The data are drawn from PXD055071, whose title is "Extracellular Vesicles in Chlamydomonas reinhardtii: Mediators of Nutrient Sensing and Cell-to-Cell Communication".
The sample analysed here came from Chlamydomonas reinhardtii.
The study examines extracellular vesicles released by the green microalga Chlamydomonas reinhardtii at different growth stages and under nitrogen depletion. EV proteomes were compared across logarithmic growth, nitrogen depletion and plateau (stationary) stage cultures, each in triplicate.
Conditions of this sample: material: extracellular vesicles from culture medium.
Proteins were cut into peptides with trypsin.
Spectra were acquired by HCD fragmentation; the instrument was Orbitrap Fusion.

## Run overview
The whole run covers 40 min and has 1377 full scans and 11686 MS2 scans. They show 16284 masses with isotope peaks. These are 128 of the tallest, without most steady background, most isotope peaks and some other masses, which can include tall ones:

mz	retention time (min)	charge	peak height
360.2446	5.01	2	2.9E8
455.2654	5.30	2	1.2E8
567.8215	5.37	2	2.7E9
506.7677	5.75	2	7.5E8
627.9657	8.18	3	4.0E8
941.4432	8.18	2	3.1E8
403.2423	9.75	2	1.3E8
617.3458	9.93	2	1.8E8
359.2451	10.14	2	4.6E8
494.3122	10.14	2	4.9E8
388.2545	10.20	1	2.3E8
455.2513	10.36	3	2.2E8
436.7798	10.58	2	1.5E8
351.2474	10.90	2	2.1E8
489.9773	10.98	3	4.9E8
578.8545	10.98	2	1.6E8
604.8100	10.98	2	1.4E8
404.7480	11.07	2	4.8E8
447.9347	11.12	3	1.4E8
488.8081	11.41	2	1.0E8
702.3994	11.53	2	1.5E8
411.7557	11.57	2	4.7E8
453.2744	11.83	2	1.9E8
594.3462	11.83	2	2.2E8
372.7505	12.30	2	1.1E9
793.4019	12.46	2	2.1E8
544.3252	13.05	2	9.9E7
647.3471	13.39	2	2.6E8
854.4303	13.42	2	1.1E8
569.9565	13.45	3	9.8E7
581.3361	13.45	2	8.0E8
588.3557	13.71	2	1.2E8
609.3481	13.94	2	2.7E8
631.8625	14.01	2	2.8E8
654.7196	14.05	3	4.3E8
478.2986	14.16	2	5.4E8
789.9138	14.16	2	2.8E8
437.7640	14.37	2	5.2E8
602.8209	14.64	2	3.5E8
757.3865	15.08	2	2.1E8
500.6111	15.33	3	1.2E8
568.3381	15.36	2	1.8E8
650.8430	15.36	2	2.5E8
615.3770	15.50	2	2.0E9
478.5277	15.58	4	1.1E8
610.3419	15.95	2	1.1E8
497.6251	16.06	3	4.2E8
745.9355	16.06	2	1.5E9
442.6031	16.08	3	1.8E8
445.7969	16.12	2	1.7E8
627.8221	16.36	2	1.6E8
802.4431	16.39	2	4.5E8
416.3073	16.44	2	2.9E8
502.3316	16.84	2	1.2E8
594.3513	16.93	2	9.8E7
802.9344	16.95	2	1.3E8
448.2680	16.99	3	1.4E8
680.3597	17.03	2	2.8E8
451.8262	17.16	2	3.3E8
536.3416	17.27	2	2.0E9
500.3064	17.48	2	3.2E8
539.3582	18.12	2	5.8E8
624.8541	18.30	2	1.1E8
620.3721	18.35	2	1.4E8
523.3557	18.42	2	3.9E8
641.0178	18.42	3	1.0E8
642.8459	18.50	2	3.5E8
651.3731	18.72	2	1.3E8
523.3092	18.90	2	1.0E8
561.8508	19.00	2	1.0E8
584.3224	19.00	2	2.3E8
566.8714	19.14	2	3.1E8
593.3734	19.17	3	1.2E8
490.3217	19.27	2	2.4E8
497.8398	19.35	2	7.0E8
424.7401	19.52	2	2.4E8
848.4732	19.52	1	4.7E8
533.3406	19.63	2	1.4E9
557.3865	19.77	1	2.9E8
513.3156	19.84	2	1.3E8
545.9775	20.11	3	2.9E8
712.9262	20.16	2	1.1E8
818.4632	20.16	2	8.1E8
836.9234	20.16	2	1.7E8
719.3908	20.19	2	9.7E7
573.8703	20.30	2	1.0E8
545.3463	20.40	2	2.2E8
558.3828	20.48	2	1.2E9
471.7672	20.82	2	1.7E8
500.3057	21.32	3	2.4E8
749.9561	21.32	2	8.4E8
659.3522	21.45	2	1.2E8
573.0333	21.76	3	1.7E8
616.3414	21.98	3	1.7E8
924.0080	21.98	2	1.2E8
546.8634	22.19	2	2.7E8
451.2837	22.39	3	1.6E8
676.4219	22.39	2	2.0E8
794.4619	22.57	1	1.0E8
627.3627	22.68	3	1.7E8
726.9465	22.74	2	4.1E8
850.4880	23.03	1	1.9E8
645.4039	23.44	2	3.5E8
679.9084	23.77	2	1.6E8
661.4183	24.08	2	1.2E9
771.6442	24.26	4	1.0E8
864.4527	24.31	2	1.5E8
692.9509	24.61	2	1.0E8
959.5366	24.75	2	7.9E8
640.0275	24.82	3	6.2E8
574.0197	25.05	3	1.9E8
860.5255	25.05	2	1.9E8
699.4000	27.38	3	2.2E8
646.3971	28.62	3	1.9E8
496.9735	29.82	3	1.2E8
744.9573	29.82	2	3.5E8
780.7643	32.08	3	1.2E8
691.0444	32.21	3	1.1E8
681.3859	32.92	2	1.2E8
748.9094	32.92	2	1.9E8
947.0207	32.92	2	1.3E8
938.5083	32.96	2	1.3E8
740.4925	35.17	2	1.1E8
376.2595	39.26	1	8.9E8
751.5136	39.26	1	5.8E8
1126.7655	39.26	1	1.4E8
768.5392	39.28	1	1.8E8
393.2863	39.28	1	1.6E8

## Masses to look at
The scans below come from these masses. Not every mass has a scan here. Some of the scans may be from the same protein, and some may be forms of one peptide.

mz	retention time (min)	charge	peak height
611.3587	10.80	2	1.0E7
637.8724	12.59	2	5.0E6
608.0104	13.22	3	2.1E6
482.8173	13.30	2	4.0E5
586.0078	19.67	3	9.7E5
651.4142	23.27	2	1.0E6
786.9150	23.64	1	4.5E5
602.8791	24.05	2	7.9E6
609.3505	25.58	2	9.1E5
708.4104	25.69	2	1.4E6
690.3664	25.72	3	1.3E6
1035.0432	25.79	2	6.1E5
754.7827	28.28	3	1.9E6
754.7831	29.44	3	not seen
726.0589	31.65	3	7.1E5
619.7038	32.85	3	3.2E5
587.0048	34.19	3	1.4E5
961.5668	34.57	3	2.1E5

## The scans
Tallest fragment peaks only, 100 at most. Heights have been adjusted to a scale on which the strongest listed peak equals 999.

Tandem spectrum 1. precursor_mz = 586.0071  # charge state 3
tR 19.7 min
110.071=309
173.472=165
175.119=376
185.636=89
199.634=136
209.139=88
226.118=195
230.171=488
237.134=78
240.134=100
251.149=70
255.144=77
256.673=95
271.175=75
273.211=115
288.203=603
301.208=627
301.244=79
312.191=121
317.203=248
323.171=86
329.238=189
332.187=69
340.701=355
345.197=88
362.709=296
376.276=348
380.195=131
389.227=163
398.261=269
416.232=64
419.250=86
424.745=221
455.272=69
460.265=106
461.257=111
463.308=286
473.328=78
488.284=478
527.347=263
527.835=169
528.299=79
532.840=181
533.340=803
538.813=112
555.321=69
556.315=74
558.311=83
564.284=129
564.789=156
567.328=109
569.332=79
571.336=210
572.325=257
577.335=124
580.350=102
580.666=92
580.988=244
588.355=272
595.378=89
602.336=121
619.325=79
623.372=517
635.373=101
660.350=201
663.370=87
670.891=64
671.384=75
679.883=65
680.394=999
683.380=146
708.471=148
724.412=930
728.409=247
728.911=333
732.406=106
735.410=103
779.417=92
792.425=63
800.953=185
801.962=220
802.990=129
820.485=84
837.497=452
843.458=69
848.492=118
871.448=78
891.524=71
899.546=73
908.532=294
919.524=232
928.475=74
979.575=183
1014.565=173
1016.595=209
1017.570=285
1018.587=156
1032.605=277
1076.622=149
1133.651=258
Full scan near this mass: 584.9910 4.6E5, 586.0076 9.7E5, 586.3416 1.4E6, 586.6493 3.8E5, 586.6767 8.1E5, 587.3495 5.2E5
Peptide call: [TMT6plex]-APPQGPAALHVAELR
ID confidence: almost certain, 99%
From: LysM domain-containing protein (CHLRE_17g736100v5, A0A2K3CRE5)
Marked peaks: 110.071 (immonium H), 175.119 (y1), 209.139 (int(HV-CO)), 226.118 (int(PQ)), 230.171 (intact tag), 237.134 (int(HV)), 240.134 (int(PAA)), 251.149 (int(LH)), 271.175 (y2-NH3), 273.211 (a1), 288.203 (y2), 301.208 (b1), 323.171 (int(PPQ)), 362.709 (y6 2+), 380.195 (int(PPQG)), 398.261 (b2), 419.250 (y7 2+), 488.284 (y4), 538.813 (y10 2+), 567.328 (y11 2+), 595.378 (a4), 623.372 (b4), 663.370 (b5-NH3), 679.883 (y13 2+), 680.394 (b5), 724.412 (y6), 728.409 (y14 2+), 728.911 (y14 2+ 13C), 820.485 (a7), 837.497 (y7), 848.492 (b7), 891.524 (a8), 908.532 (y8), 919.524 (b8), 979.575 (y9), 1032.605 (b9), 1076.622 (y10), 1133.651 (y11)

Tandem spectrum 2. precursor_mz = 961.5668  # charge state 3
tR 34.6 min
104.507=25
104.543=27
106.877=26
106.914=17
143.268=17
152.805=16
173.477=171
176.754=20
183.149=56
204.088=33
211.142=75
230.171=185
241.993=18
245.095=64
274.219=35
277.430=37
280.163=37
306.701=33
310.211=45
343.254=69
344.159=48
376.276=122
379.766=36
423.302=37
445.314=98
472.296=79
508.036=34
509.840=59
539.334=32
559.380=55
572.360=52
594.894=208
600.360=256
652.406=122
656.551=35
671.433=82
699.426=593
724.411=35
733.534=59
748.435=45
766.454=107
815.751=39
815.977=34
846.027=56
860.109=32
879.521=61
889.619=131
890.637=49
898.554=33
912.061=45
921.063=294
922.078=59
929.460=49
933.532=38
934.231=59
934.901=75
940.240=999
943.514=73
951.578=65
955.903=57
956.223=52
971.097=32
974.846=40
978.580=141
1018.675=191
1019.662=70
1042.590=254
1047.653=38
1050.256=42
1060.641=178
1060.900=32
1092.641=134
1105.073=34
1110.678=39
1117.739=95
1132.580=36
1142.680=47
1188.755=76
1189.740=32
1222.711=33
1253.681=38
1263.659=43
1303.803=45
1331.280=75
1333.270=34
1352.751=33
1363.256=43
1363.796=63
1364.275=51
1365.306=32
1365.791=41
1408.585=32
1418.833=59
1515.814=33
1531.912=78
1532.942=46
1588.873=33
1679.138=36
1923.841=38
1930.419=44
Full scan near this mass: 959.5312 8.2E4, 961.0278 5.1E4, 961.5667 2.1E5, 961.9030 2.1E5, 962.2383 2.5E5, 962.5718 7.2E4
Peptide call: [TMT6plex]-IEQVPM[Oxidation]VPLVLDDAVEGVK[TMT6plex]K[TMT6plex]
ID confidence: almost certain, 99%
From: Large ribosomal subunit protein uL4 C-terminal domain-containing protein (CHLRE_09g397697v5, A8J0I0)
Marked peaks: 183.149 (int(PL-CO)), 211.142 (int(PL)), 230.171 (intact tag), 245.095 (int(PM[Oxidation])), 310.211 (int(VPL)), 343.254 (b1), 376.276 (y1), 445.314 (y4 2+), 472.296 (b2), 509.840 (y5 2+), 559.380 (y6 2+), 572.360 (a3), 594.894 (y7 2+), 600.360 (b3), 652.406 (y8 2+), 671.433 (a4), 699.426 (b4), 733.534 (y2), 766.454 (y10 2+), 815.977 (y11 2+), 879.521 (b6-CH4SO), 889.619 (y4), 912.061 (y13-H2O 2+), 921.063 (y13 2+), 940.240 (precursor-CH4SO 3+), 943.514 (b6), 955.903 (precursor-NH3 3+), 978.580 (b7-CH4SO), 1018.675 (y5), 1042.590 (b7), 1060.641 (y16-CH4SO 2+), 1092.641 (y16 2+), 1117.739 (y6), 1188.755 (y7), 1303.803 (y8), 1418.833 (y9), 1531.912 (y10)

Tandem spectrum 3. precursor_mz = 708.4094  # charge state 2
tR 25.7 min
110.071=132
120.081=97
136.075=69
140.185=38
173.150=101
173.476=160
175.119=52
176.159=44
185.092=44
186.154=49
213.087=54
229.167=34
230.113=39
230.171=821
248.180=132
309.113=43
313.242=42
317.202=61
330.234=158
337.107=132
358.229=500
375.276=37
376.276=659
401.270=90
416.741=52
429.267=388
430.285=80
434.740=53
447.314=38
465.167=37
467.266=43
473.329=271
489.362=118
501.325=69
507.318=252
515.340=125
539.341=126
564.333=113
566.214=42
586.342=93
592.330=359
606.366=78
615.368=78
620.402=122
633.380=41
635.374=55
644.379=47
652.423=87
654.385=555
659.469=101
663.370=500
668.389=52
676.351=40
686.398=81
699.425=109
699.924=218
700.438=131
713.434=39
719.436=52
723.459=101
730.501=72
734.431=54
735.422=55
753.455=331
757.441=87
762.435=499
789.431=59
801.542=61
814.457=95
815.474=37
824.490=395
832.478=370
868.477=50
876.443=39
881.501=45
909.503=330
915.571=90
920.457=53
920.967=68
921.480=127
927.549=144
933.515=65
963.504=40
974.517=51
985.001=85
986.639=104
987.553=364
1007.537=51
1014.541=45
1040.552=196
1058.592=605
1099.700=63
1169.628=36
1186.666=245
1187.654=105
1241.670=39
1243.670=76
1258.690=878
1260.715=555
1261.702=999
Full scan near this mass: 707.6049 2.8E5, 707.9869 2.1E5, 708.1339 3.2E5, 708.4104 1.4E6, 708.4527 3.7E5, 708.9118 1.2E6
Peptide call: [TMT6plex]-QAYAVFMK[TMT6plex]
ID confidence: almost certain, 99%
From: Large ribosomal subunit protein uL4 C-terminal domain-containing protein (CHLRE_09g397697v5, A8J0I0)
Marked peaks: 120.081 (immonium F), 136.075 (immonium Y), 230.171 (intact tag), 330.234 (a1), 358.229 (b1), 376.276 (y1), 401.270 (a2), 429.267 (b2), 507.318 (y2), 564.333 (a3), 592.330 (b3), 635.374 (a4), 654.385 (y3), 663.370 (b4), 753.455 (y4), 762.435 (b5), 824.490 (y5), 909.503 (b6), 987.553 (y6), 1040.552 (b7), 1058.592 (y7)

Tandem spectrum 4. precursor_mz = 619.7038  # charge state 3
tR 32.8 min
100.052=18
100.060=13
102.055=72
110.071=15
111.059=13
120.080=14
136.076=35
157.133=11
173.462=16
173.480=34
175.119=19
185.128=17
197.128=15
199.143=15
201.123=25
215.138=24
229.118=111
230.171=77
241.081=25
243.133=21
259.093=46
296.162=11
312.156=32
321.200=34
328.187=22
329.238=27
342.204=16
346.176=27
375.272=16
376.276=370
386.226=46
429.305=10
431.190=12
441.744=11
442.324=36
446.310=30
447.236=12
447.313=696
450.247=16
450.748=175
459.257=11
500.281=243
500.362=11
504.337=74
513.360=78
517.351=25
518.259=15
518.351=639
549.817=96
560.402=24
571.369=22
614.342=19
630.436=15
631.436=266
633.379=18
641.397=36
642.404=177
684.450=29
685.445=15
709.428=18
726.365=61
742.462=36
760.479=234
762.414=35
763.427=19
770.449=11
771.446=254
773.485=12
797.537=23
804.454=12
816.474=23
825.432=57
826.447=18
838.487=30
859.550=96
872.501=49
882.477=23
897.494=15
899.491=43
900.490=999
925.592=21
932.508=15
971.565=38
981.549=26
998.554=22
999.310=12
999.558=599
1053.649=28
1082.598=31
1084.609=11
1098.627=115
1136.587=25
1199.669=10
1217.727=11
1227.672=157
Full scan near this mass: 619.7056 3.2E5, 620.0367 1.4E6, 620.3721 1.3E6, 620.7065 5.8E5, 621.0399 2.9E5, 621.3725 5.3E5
Peptide call: [TMT6plex]-LLDLLQQYHGAK[TMT6plex]
ID confidence: almost certain, 99%
From: RNA helicase (CHLRE_12g539100v5, A0A2K3D5D3)
Marked peaks: 110.071 (immonium H), 136.076 (immonium Y), 230.171 (intact tag), 321.200 (y4 2+), 376.276 (y1), 429.305 (y2-H2O), 447.313 (y2), 504.337 (y3), 571.369 (b3), 641.397 (y4), 684.450 (b4), 797.537 (b5), 804.454 (y5), 925.592 (b6), 932.508 (y6), 1053.649 (b7), 1199.669 (b8-NH3)

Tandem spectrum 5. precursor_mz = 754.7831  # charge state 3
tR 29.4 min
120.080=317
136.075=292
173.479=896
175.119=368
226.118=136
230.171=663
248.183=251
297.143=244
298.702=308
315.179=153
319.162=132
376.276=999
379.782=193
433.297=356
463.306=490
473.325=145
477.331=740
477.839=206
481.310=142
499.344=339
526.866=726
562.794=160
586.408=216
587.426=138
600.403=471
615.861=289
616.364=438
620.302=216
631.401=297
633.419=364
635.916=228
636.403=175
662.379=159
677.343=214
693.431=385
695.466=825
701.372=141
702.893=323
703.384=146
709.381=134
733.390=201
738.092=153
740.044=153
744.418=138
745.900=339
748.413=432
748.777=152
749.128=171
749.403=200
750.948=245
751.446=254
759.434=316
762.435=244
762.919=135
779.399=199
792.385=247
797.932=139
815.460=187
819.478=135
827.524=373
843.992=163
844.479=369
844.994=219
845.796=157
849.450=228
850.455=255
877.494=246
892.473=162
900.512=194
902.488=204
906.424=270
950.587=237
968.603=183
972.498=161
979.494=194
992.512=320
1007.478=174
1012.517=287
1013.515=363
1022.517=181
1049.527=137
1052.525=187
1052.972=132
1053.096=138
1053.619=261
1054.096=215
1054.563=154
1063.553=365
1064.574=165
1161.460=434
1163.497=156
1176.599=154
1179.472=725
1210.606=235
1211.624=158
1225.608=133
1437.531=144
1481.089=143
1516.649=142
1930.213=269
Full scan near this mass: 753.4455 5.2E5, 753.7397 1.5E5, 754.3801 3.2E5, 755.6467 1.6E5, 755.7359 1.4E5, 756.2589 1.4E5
Peptide call: [TMT6plex]-K[TMT6plex]GPLVVFAN[Deamidated]DEGISK[TMT6plex]
ID confidence: almost certain, 99%
From: Large ribosomal subunit protein uL4 C-terminal domain-containing protein (CHLRE_09g397697v5, A8J0I0)
Marked peaks: 120.080 (immonium F), 230.171 (intact tag), 376.276 (y1), 463.306 (y2), 477.331 (b5 2+), 526.866 (b6 2+), 587.426 (b1), 600.403 (b7 2+), 633.419 (y4), 635.916 (b8 2+), 693.431 (b9 2+), 748.777 (precursor-H2O 3+), 750.948 (b10 2+), 751.446 (b10 2+ 13C), 815.460 (b11 2+), 843.992 (b12 2+), 877.494 (y6), 900.512 (b13 2+), 992.512 (y7), 1063.553 (y8), 1210.606 (y9)

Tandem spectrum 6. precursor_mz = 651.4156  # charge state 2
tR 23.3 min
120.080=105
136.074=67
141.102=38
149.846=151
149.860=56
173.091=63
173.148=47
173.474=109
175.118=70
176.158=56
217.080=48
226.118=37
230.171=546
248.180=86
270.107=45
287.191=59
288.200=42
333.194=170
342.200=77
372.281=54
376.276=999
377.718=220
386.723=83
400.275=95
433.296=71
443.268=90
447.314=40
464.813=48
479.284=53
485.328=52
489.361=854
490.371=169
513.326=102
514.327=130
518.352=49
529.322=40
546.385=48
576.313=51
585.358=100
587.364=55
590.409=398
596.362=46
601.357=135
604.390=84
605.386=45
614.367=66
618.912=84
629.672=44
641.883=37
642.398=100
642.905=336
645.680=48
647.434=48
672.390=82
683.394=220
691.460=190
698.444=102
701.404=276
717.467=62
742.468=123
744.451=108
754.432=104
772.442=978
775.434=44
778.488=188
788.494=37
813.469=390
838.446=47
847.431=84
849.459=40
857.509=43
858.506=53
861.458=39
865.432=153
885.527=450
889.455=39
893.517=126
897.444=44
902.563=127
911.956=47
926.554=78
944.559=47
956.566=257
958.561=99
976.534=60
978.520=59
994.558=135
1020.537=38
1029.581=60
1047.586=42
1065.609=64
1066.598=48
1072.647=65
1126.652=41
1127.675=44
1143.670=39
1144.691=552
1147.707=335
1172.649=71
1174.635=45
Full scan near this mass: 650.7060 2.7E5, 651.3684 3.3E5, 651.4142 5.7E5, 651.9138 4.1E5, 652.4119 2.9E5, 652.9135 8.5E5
Peptide call: [TMT6plex]-GINAIDIK[TMT6plex]
ID confidence: almost certain, 99%
From: Bacterial surface antigen (D15) domain-containing protein (CHLRE_03g175200v5, A8IE32)
Marked peaks: 230.171 (intact tag), 287.191 (b1), 342.200 (int(IDI)), 372.281 (a2), 376.276 (y1), 400.275 (b2), 443.268 (y6-NH3 2+), 489.361 (y2), 514.327 (b3), 585.358 (b4), 587.364 (y3-NH3), 604.390 (y3), 642.398 (precursor-H2O 2+), 642.905 (precursor-NH3 2+), 698.444 (b5), 717.467 (y4), 788.494 (y5), 813.469 (b6), 885.527 (y6-NH3), 902.563 (y6), 926.554 (b7)

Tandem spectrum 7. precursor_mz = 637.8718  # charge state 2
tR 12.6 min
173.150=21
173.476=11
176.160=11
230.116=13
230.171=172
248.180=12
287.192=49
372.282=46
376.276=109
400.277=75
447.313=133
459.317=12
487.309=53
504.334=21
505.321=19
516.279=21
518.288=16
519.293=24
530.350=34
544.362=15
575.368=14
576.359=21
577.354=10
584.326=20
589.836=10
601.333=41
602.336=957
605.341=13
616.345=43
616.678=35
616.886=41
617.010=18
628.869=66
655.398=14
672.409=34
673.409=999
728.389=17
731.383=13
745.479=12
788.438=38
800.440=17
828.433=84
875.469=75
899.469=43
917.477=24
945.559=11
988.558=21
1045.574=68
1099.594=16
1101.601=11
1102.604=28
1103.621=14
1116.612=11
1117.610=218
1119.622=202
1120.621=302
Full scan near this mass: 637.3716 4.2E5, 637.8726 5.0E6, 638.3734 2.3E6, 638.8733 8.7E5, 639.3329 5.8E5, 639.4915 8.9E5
Peptide call: [TMT6plex]-GLSDPEAK[TMT6plex]
ID confidence: highly likely, 95%
From: GMP synthase [glutamine-hydrolyzing] (CHLRE_02g092900v5, Q84UB2)
Marked peaks: 230.171 (intact tag), 287.192 (b1), 372.282 (a2), 376.276 (y1), 400.277 (b2), 447.313 (y2), 459.317 (a3), 487.309 (b3), 576.359 (y3), 584.326 (b4-H2O), 602.336 (b4), 628.869 (precursor-H2O 2+), 655.398 (y4-H2O), 673.409 (y4), 788.438 (y5), 800.440 (a6), 828.433 (b6), 875.469 (y6), 899.469 (b7), 988.558 (y7)

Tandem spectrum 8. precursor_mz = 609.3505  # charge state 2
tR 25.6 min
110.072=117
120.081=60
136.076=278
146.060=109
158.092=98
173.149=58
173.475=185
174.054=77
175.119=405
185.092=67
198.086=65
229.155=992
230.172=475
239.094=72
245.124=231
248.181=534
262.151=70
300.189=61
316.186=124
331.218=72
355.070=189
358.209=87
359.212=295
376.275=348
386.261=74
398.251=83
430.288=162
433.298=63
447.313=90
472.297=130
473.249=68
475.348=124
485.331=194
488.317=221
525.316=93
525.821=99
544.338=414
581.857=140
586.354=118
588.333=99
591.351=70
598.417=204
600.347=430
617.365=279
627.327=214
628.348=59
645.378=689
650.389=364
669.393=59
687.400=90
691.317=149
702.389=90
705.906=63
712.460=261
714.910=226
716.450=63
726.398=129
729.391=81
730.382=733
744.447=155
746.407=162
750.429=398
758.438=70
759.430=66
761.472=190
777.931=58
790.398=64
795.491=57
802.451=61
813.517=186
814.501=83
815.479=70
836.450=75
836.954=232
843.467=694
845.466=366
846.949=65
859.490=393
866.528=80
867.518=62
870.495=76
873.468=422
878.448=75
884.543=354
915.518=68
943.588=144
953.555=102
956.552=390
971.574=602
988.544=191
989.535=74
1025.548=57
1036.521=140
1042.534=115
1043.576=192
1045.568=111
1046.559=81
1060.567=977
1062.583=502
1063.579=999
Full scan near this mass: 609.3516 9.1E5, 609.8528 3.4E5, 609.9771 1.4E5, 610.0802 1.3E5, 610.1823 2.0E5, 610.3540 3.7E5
Peptide call: [TMT6plex]-EIEELLSR
ID confidence: almost certain, 99%
From: methionine--tRNA ligase (CHLRE_12g487100v5, A0A2K3D2C1)
Marked peaks: 158.092 (y1-NH3), 175.119 (y1), 230.172 (intact tag), 245.124 (y2-NH3), 262.151 (y2), 331.218 (a1), 358.209 (y3-NH3), 359.212 (b1), 472.297 (b2), 488.317 (y4), 600.347 (precursor-H2O 2+), 617.365 (y5), 702.389 (a4), 730.382 (b4), 746.407 (y6), 843.467 (b5), 859.490 (y7), 956.552 (b6), 1043.576 (b7)

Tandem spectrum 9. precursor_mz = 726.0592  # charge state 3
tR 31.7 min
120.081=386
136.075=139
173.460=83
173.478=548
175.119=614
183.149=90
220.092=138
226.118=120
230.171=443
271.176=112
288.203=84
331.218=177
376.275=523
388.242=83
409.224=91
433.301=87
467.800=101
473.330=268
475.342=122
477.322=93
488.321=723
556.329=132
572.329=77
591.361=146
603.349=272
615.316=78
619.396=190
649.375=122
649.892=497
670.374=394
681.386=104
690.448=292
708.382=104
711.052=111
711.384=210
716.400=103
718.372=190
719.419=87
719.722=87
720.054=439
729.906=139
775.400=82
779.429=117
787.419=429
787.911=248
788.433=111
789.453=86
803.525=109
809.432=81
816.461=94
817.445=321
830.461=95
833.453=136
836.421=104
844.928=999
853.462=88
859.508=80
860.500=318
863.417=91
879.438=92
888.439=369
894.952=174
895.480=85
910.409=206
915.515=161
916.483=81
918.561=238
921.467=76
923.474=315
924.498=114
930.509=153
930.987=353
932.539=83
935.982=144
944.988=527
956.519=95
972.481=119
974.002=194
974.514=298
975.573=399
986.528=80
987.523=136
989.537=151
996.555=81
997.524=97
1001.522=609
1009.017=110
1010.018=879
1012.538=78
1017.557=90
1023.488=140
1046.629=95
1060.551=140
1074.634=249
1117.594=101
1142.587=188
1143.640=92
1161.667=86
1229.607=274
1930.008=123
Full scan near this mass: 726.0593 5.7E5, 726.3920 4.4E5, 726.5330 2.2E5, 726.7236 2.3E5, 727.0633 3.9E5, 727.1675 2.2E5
Peptide call: [TMT6plex]-TGPANFLSGLRDDDSLLR
ID confidence: almost certain, 99%
From: Phosphoenolpyruvate carboxylase 1 (Ppc1, P81831)
Marked peaks: 120.081 (immonium F), 175.119 (y1), 226.118 (int(GPA)), 230.171 (intact tag), 271.176 (y2-NH3), 288.203 (y2), 331.218 (b1), 388.242 (b2), 488.321 (y4), 556.329 (b4), 603.349 (y5), 615.316 (y11-NH3 2+), 670.374 (b5), 718.372 (y6), 720.054 (precursor-H2O 3+), 729.906 (b12 2+), 787.419 (b13 2+), 817.445 (b6), 836.421 (b14-NH3 2+), 844.928 (b14 2+), 879.438 (b15-H2O 2+), 888.439 (b15 2+), 894.952 (y16 2+), 923.474 (y17 2+), 930.509 (b7), 935.982 (b16-H2O 2+), 944.988 (b16 2+), 972.481 (y8-NH3), 1001.522 (b17 2+), 1017.557 (b8), 1142.587 (y10-NH3), 1229.607 (y11-NH3)

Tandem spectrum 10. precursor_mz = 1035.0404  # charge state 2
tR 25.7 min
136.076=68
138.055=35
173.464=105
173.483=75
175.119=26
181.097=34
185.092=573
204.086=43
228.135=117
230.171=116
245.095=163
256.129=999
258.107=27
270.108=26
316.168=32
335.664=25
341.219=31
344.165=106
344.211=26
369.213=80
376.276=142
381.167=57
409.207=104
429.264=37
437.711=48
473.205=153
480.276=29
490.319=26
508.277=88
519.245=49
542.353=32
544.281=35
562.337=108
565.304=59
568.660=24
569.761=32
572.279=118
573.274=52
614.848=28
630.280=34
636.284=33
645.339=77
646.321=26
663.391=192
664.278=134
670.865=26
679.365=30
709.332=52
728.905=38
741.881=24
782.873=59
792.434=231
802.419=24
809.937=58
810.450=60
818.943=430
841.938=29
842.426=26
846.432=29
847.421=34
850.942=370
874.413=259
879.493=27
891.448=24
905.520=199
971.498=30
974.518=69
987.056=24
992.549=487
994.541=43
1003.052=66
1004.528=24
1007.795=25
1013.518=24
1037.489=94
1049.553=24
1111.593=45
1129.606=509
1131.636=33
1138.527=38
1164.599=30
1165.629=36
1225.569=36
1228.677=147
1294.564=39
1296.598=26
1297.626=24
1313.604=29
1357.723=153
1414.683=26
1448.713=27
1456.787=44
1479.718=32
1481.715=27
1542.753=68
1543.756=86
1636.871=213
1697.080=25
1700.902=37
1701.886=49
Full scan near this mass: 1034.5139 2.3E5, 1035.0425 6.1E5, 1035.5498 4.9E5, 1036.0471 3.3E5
Peptide call: [Acetyl]-AAAIPM[Oxidation]VEVHSIETGEK[TMT6plex]
ID confidence: almost certain, 99%
From: Large ribosomal subunit protein uL4 C-terminal domain-containing protein (CHLRE_09g397697v5, A8J0I0)
Marked peaks: 185.092 (b2), 228.135 (a3), 230.171 (intact tag), 245.095 (int(PM[Oxidation])), 256.129 (b3), 341.219 (a4), 344.165 (int(PM[Oxidation]V)), 369.213 (b4), 376.276 (y1), 473.205 (int(PM[Oxidation]VE)), 562.337 (y3), 565.304 (y8 2+), 572.279 (int(PM[Oxidation]VEV)), 614.848 (y9 2+), 663.391 (y4), 679.365 (y10 2+), 709.332 (int(PM[Oxidation]VEVH)), 728.905 (y11 2+), 792.434 (y5), 802.419 (y12 2+), 818.943 (y13-CH4SO 2+), 841.938 (y13-H2O 2+), 842.426 (y13-NH3 2+), 847.421 (b16 2+), 850.942 (y13 2+), 905.520 (y6), 992.549 (y7), 1003.052 (precursor-CH4SO 2+), 1111.593 (y8-H2O), 1129.606 (y8), 1228.677 (y9), 1357.723 (y10), 1456.787 (y11), 1636.871 (y13-CH4SO), 1700.902 (y13)

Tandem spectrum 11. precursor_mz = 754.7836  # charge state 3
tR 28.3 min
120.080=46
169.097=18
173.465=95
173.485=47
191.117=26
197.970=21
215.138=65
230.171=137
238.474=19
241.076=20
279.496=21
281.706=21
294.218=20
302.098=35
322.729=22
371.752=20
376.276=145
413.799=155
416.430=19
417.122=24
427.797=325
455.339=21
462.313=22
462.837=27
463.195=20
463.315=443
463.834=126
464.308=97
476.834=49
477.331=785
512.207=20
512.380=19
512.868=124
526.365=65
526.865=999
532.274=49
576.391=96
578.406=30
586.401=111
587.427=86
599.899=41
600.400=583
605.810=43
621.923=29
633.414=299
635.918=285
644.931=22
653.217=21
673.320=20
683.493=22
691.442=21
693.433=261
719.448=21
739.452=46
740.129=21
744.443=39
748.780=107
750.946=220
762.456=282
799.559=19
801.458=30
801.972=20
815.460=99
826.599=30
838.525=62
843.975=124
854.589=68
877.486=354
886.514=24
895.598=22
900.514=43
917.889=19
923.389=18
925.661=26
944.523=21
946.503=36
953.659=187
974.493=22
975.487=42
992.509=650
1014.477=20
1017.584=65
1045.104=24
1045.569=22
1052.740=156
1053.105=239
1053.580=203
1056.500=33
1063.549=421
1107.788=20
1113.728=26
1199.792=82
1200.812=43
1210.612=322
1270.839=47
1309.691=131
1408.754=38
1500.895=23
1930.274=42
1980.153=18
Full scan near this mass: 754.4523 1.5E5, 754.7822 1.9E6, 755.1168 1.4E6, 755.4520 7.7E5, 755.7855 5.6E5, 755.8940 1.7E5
The same precursor as scan 5. Shared peaks include that scan's b13 2+, y1, y2, y4, y6, y7, y8 and y9.
Peptide call: [TMT6plex]-K[TMT6plex]GPLVVFAN[Deamidated]DEGISK[TMT6plex]
ID confidence: almost certain, 99%
From: Large ribosomal subunit protein uL4 C-terminal domain-containing protein (CHLRE_09g397697v5, A8J0I0)
Marked peaks: 120.080 (immonium F), 230.171 (intact tag), 294.218 (b1 2+), 302.098 (int(AN[Deamidated]D)), 322.729 (b2 2+), 376.276 (y1), 427.797 (b4 2+), 463.315 (y2), 477.331 (b5 2+), 526.865 (b6 2+), 532.274 (y8 2+), 576.391 (y3), 587.427 (b1), 600.400 (b7 2+), 605.810 (y9 2+), 633.414 (y4), 635.918 (b8 2+), 693.433 (b9 2+), 744.443 (y5-H2O), 748.780 (precursor-H2O 3+), 750.946 (b10 2+), 762.456 (y5), 815.460 (b11 2+), 843.975 (b12 2+), 854.589 (b4), 877.486 (y6), 900.514 (b13 2+), 925.661 (a5), 953.659 (b5), 974.493 (y7-H2O), 975.487 (y7-NH3), 992.509 (y7), 1063.549 (y8), 1199.792 (b7), 1210.612 (y9), 1270.839 (b8), 1309.691 (y10), 1408.754 (y11), 1500.895 (b10)

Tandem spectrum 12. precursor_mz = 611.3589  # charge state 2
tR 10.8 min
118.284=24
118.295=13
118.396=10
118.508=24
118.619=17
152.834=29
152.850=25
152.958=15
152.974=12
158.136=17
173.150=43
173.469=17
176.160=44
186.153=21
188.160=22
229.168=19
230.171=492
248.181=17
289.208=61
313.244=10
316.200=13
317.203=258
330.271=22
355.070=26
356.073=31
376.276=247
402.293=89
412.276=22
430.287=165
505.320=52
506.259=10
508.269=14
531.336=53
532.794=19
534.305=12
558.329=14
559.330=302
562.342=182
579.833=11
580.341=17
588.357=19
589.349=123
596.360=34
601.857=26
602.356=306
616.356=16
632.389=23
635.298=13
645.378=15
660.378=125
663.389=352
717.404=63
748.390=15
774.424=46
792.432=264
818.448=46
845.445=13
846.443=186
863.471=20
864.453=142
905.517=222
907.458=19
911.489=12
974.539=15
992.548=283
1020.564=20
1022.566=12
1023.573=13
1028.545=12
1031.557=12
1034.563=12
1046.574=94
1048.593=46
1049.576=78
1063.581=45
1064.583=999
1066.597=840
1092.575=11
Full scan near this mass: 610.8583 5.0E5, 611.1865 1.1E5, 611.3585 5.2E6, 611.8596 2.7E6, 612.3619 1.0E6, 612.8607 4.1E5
Against scan 10, the neutral mass is about 847.36 Da lighter. Shared peaks include that scan's y1, y3, y4, y5 and y6.
Peptide call: [TMT6plex]-SIETGEK[TMT6plex]
ID confidence: almost certain, 99%
From: Large ribosomal subunit protein uL4 C-terminal domain-containing protein (CHLRE_09g397697v5, A8J0I0)
Marked peaks: 230.171 (intact tag), 289.208 (a1), 317.203 (b1), 376.276 (y1), 402.293 (a2), 412.276 (b2-H2O), 430.287 (b2), 505.320 (y2), 531.336 (a3), 559.330 (b3), 562.342 (y3), 602.356 (precursor-H2O 2+), 645.378 (y4-H2O), 660.378 (b4), 663.389 (y4), 717.404 (b5), 774.424 (y5-H2O), 792.432 (y5), 818.448 (a6), 846.443 (b6), 905.517 (y6)

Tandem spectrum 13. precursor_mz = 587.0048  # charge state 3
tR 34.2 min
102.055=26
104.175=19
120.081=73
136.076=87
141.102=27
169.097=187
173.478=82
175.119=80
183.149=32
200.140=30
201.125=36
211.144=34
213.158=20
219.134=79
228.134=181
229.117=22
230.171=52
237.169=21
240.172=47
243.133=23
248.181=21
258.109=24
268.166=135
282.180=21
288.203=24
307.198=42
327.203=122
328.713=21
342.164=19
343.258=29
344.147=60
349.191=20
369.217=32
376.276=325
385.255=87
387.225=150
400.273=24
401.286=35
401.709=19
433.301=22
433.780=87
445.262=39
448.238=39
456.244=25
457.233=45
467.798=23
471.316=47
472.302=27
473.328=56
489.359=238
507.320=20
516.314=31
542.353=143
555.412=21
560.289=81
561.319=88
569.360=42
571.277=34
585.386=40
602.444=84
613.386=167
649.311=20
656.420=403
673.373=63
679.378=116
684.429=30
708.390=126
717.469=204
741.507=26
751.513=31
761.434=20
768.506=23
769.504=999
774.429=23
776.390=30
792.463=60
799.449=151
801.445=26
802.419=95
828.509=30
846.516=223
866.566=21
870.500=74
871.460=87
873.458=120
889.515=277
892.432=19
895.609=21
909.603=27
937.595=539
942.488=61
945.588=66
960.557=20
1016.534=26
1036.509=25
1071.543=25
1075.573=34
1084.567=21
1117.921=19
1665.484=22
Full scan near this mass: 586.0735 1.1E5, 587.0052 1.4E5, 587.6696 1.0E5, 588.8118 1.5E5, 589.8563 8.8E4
Peptide call: [TMT6plex]-AVAAAADAPLYDLLR
ID confidence: almost certain, 99%
From: LysM domain-containing protein (CHLRE_17g736100v5, A0A2K3CRE5)
Marked peaks: 136.076 (immonium Y), 175.119 (y1), 230.171 (intact tag), 288.203 (y2), 400.273 (b2), 401.286 (y3), 445.262 (y7 2+), 471.316 (b3), 516.314 (y4), 542.353 (b4), 613.386 (b5), 679.378 (y5), 684.429 (b6), 792.463 (y6), 799.449 (b7), 870.500 (b8), 889.515 (y7), 960.557 (y8), 1075.573 (y9)

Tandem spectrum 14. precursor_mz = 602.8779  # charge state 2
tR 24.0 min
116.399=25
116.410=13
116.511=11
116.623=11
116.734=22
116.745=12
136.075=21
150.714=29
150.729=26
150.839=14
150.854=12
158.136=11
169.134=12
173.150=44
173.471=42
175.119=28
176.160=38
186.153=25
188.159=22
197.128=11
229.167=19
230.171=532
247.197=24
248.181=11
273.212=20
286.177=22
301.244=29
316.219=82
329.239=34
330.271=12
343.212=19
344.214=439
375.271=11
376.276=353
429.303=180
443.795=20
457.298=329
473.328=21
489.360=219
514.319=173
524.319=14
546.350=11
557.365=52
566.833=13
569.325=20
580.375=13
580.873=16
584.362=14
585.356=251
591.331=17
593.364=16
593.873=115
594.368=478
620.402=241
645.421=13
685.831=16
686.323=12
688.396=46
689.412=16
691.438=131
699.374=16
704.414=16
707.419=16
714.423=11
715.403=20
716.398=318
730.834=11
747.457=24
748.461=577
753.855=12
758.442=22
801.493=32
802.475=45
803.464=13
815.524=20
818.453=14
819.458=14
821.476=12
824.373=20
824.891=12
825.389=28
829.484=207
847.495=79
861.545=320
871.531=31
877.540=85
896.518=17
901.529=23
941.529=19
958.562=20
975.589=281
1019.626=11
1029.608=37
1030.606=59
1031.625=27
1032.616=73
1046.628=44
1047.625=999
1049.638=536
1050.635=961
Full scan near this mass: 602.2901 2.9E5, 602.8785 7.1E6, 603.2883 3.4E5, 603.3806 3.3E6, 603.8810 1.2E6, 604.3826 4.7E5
Peptide call: [TMT6plex]-NLGAMLK[TMT6plex]
ID confidence: almost certain, 99%
From: Large ribosomal subunit protein uL4 C-terminal domain-containing protein (CHLRE_09g397697v5, A8J0I0)
Marked peaks: 230.171 (intact tag), 316.219 (a1), 344.214 (b1), 376.276 (y1), 429.303 (a2), 457.298 (b2), 489.360 (y2), 514.319 (b3), 557.365 (a4), 585.356 (b4), 593.873 (precursor-H2O 2+), 594.368 (precursor-NH3 2+), 620.402 (y3), 691.438 (y4), 699.374 (b5-NH3), 716.398 (b5), 748.461 (y5), 801.493 (a6), 829.484 (b6), 861.545 (y6)

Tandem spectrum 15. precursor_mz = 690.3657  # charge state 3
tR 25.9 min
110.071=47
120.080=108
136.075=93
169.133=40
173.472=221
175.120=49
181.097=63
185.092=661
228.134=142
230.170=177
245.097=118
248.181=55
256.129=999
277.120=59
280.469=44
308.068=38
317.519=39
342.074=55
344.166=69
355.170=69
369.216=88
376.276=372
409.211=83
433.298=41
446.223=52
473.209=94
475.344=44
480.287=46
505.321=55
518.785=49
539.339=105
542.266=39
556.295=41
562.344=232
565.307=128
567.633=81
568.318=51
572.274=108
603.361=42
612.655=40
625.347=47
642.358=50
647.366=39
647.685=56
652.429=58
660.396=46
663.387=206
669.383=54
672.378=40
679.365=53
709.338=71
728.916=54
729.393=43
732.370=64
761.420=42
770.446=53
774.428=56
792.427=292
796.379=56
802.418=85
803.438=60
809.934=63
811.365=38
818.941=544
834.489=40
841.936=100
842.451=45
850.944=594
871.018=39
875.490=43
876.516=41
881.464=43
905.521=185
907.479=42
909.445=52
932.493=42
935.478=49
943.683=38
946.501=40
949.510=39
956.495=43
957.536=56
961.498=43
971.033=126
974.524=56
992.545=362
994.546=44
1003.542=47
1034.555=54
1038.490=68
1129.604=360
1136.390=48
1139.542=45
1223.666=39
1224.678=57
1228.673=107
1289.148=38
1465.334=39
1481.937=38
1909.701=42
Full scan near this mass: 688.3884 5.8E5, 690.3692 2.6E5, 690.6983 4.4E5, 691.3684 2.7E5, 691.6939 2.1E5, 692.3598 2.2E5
The same neutral mass as scan 10, at another charge and at about the same time. The peaks in common include that scan's y6, y7, y8, y8 2+, y9, y10 2+, y12 2+ and y13 2+.
Peptide call: [Acetyl]-AAAIPM[Oxidation]VEVHSIETGEK[TMT6plex]
ID confidence: almost certain, 99%
From: Large ribosomal subunit protein uL4 C-terminal domain-containing protein (CHLRE_09g397697v5, A8J0I0)
Marked peaks: 110.071 (immonium H), 185.092 (b2), 228.134 (a3), 230.170 (intact tag), 245.097 (int(PM[Oxidation])), 256.129 (b3), 344.166 (int(PM[Oxidation]V)), 369.216 (b4), 376.276 (y1), 473.209 (int(PM[Oxidation]VE)), 505.321 (y2), 556.295 (y8-H2O 2+), 562.344 (y3), 565.307 (y8 2+), 572.274 (int(PM[Oxidation]VEV)), 663.387 (y4), 679.365 (y10 2+), 709.338 (int(PM[Oxidation]VEVH)), 774.428 (y5-H2O), 792.427 (y5), 802.418 (y12 2+), 818.941 (y13-CH4SO 2+), 841.936 (y13-H2O 2+), 850.944 (y13 2+), 875.490 (y14-CH4SO 2+), 905.521 (y6), 907.479 (y14 2+), 974.524 (y7-H2O), 992.545 (y7), 1129.604 (y8), 1228.673 (y9)

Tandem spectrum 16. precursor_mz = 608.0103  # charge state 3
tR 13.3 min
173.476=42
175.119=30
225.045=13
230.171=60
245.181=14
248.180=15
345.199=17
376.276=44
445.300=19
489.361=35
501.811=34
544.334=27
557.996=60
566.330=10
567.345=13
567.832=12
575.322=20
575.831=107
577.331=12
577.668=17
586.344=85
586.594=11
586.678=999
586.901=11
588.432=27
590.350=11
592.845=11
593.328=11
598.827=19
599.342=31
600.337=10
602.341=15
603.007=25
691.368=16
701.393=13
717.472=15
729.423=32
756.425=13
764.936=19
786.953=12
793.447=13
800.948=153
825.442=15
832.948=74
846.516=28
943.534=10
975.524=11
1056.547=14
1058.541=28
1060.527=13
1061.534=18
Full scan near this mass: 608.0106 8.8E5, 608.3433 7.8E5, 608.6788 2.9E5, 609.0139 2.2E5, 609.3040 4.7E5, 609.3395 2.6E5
Peptide call: [TMT6plex]-GSVAM[Oxidation]EREEVIK[TMT6plex]
ID confidence: highly likely, 90%
From: Uncharacterized protein (CHLRE_15g641451v5, A0A2K3CWV5)
Marked peaks: 230.171 (intact tag), 245.181 (y2 2+), 376.276 (y1), 445.300 (a3), 489.361 (y2), 501.811 (y6 2+), 544.334 (b4), 566.330 (y7 2+), 586.678 (precursor-CH4SO 3+), 588.432 (y3), 602.341 (precursor-NH3 3+), 691.368 (b5), 717.472 (y4), 846.516 (y5)

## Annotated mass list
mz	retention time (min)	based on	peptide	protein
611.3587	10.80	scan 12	[TMT6plex]-SIETGEK[TMT6plex]	Large ribosomal subunit protein uL4 C-terminal domain-containing protein (A8J0I0)
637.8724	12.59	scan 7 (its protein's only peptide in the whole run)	[TMT6plex]-GLSDPEAK[TMT6plex]	GMP synthase [glutamine-hydrolyzing] (Q84UB2) (rests on one peptide)
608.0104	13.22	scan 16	[TMT6plex]-GSVAM[Oxidation]EREEVIK[TMT6plex]	Uncharacterized protein (A0A2K3CWV5)
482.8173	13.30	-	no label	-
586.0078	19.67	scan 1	[TMT6plex]-APPQGPAALHVAELR	LysM domain-containing protein (A0A2K3CRE5)
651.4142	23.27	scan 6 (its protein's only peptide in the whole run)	[TMT6plex]-GINAIDIK[TMT6plex]	Bacterial surface antigen (D15) domain-containing protein (A8IE32) (rests on one peptide)
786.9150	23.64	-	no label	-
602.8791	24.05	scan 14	[TMT6plex]-NLGAMLK[TMT6plex]	Large ribosomal subunit protein uL4 C-terminal domain-containing protein (A8J0I0)
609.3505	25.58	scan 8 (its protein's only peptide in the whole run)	[TMT6plex]-EIEELLSR	methionine--tRNA ligase (A0A2K3D2C1) (rests on one peptide)
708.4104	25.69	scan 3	[TMT6plex]-QAYAVFMK[TMT6plex]	Large ribosomal subunit protein uL4 C-terminal domain-containing protein (A8J0I0)
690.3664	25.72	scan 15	[Acetyl]-AAAIPM[Oxidation]VEVHSIETGEK[TMT6plex]	Large ribosomal subunit protein uL4 C-terminal domain-containing protein (A8J0I0)
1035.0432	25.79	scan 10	[Acetyl]-AAAIPM[Oxidation]VEVHSIETGEK[TMT6plex]	Large ribosomal subunit protein uL4 C-terminal domain-containing protein (A8J0I0)
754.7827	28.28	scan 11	[TMT6plex]-K[TMT6plex]GPLVVFAN[Deamidated]DEGISK[TMT6plex]	Large ribosomal subunit protein uL4 C-terminal domain-containing protein (A8J0I0)
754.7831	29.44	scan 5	[TMT6plex]-K[TMT6plex]GPLVVFAN[Deamidated]DEGISK[TMT6plex]	Large ribosomal subunit protein uL4 C-terminal domain-containing protein (A8J0I0)
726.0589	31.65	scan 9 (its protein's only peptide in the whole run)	[TMT6plex]-TGPANFLSGLRDDDSLLR	Ppc1 (rests on one peptide)
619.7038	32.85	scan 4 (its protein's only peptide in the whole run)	[TMT6plex]-LLDLLQQYHGAK[TMT6plex]	RNA helicase (A0A2K3D5D3) (rests on one peptide)
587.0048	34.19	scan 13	[TMT6plex]-AVAAAADAPLYDLLR	LysM domain-containing protein (A0A2K3CRE5)
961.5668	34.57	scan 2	[TMT6plex]-IEQVPM[Oxidation]VPLVLDDAVEGVK[TMT6plex]K[TMT6plex]	Large ribosomal subunit protein uL4 C-terminal domain-containing protein (A8J0I0)

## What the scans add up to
- Scans 1 and 13: 2 peptides of LysM domain-containing protein (CHLRE_17g736100v5, A0A2K3CRE5). These scans cover residues 301-315 and 3598-3612 of its 3618 residues.
- Scans 2, 3, 5, 10, 11, 12, 14 and 15: 6 peptides of Large ribosomal subunit protein uL4 C-terminal domain-containing protein (CHLRE_09g397697v5, A8J0I0). These scans cover residues 2-18, 50-57, 144-163, 205-219 and 322-328 of its 410 residues.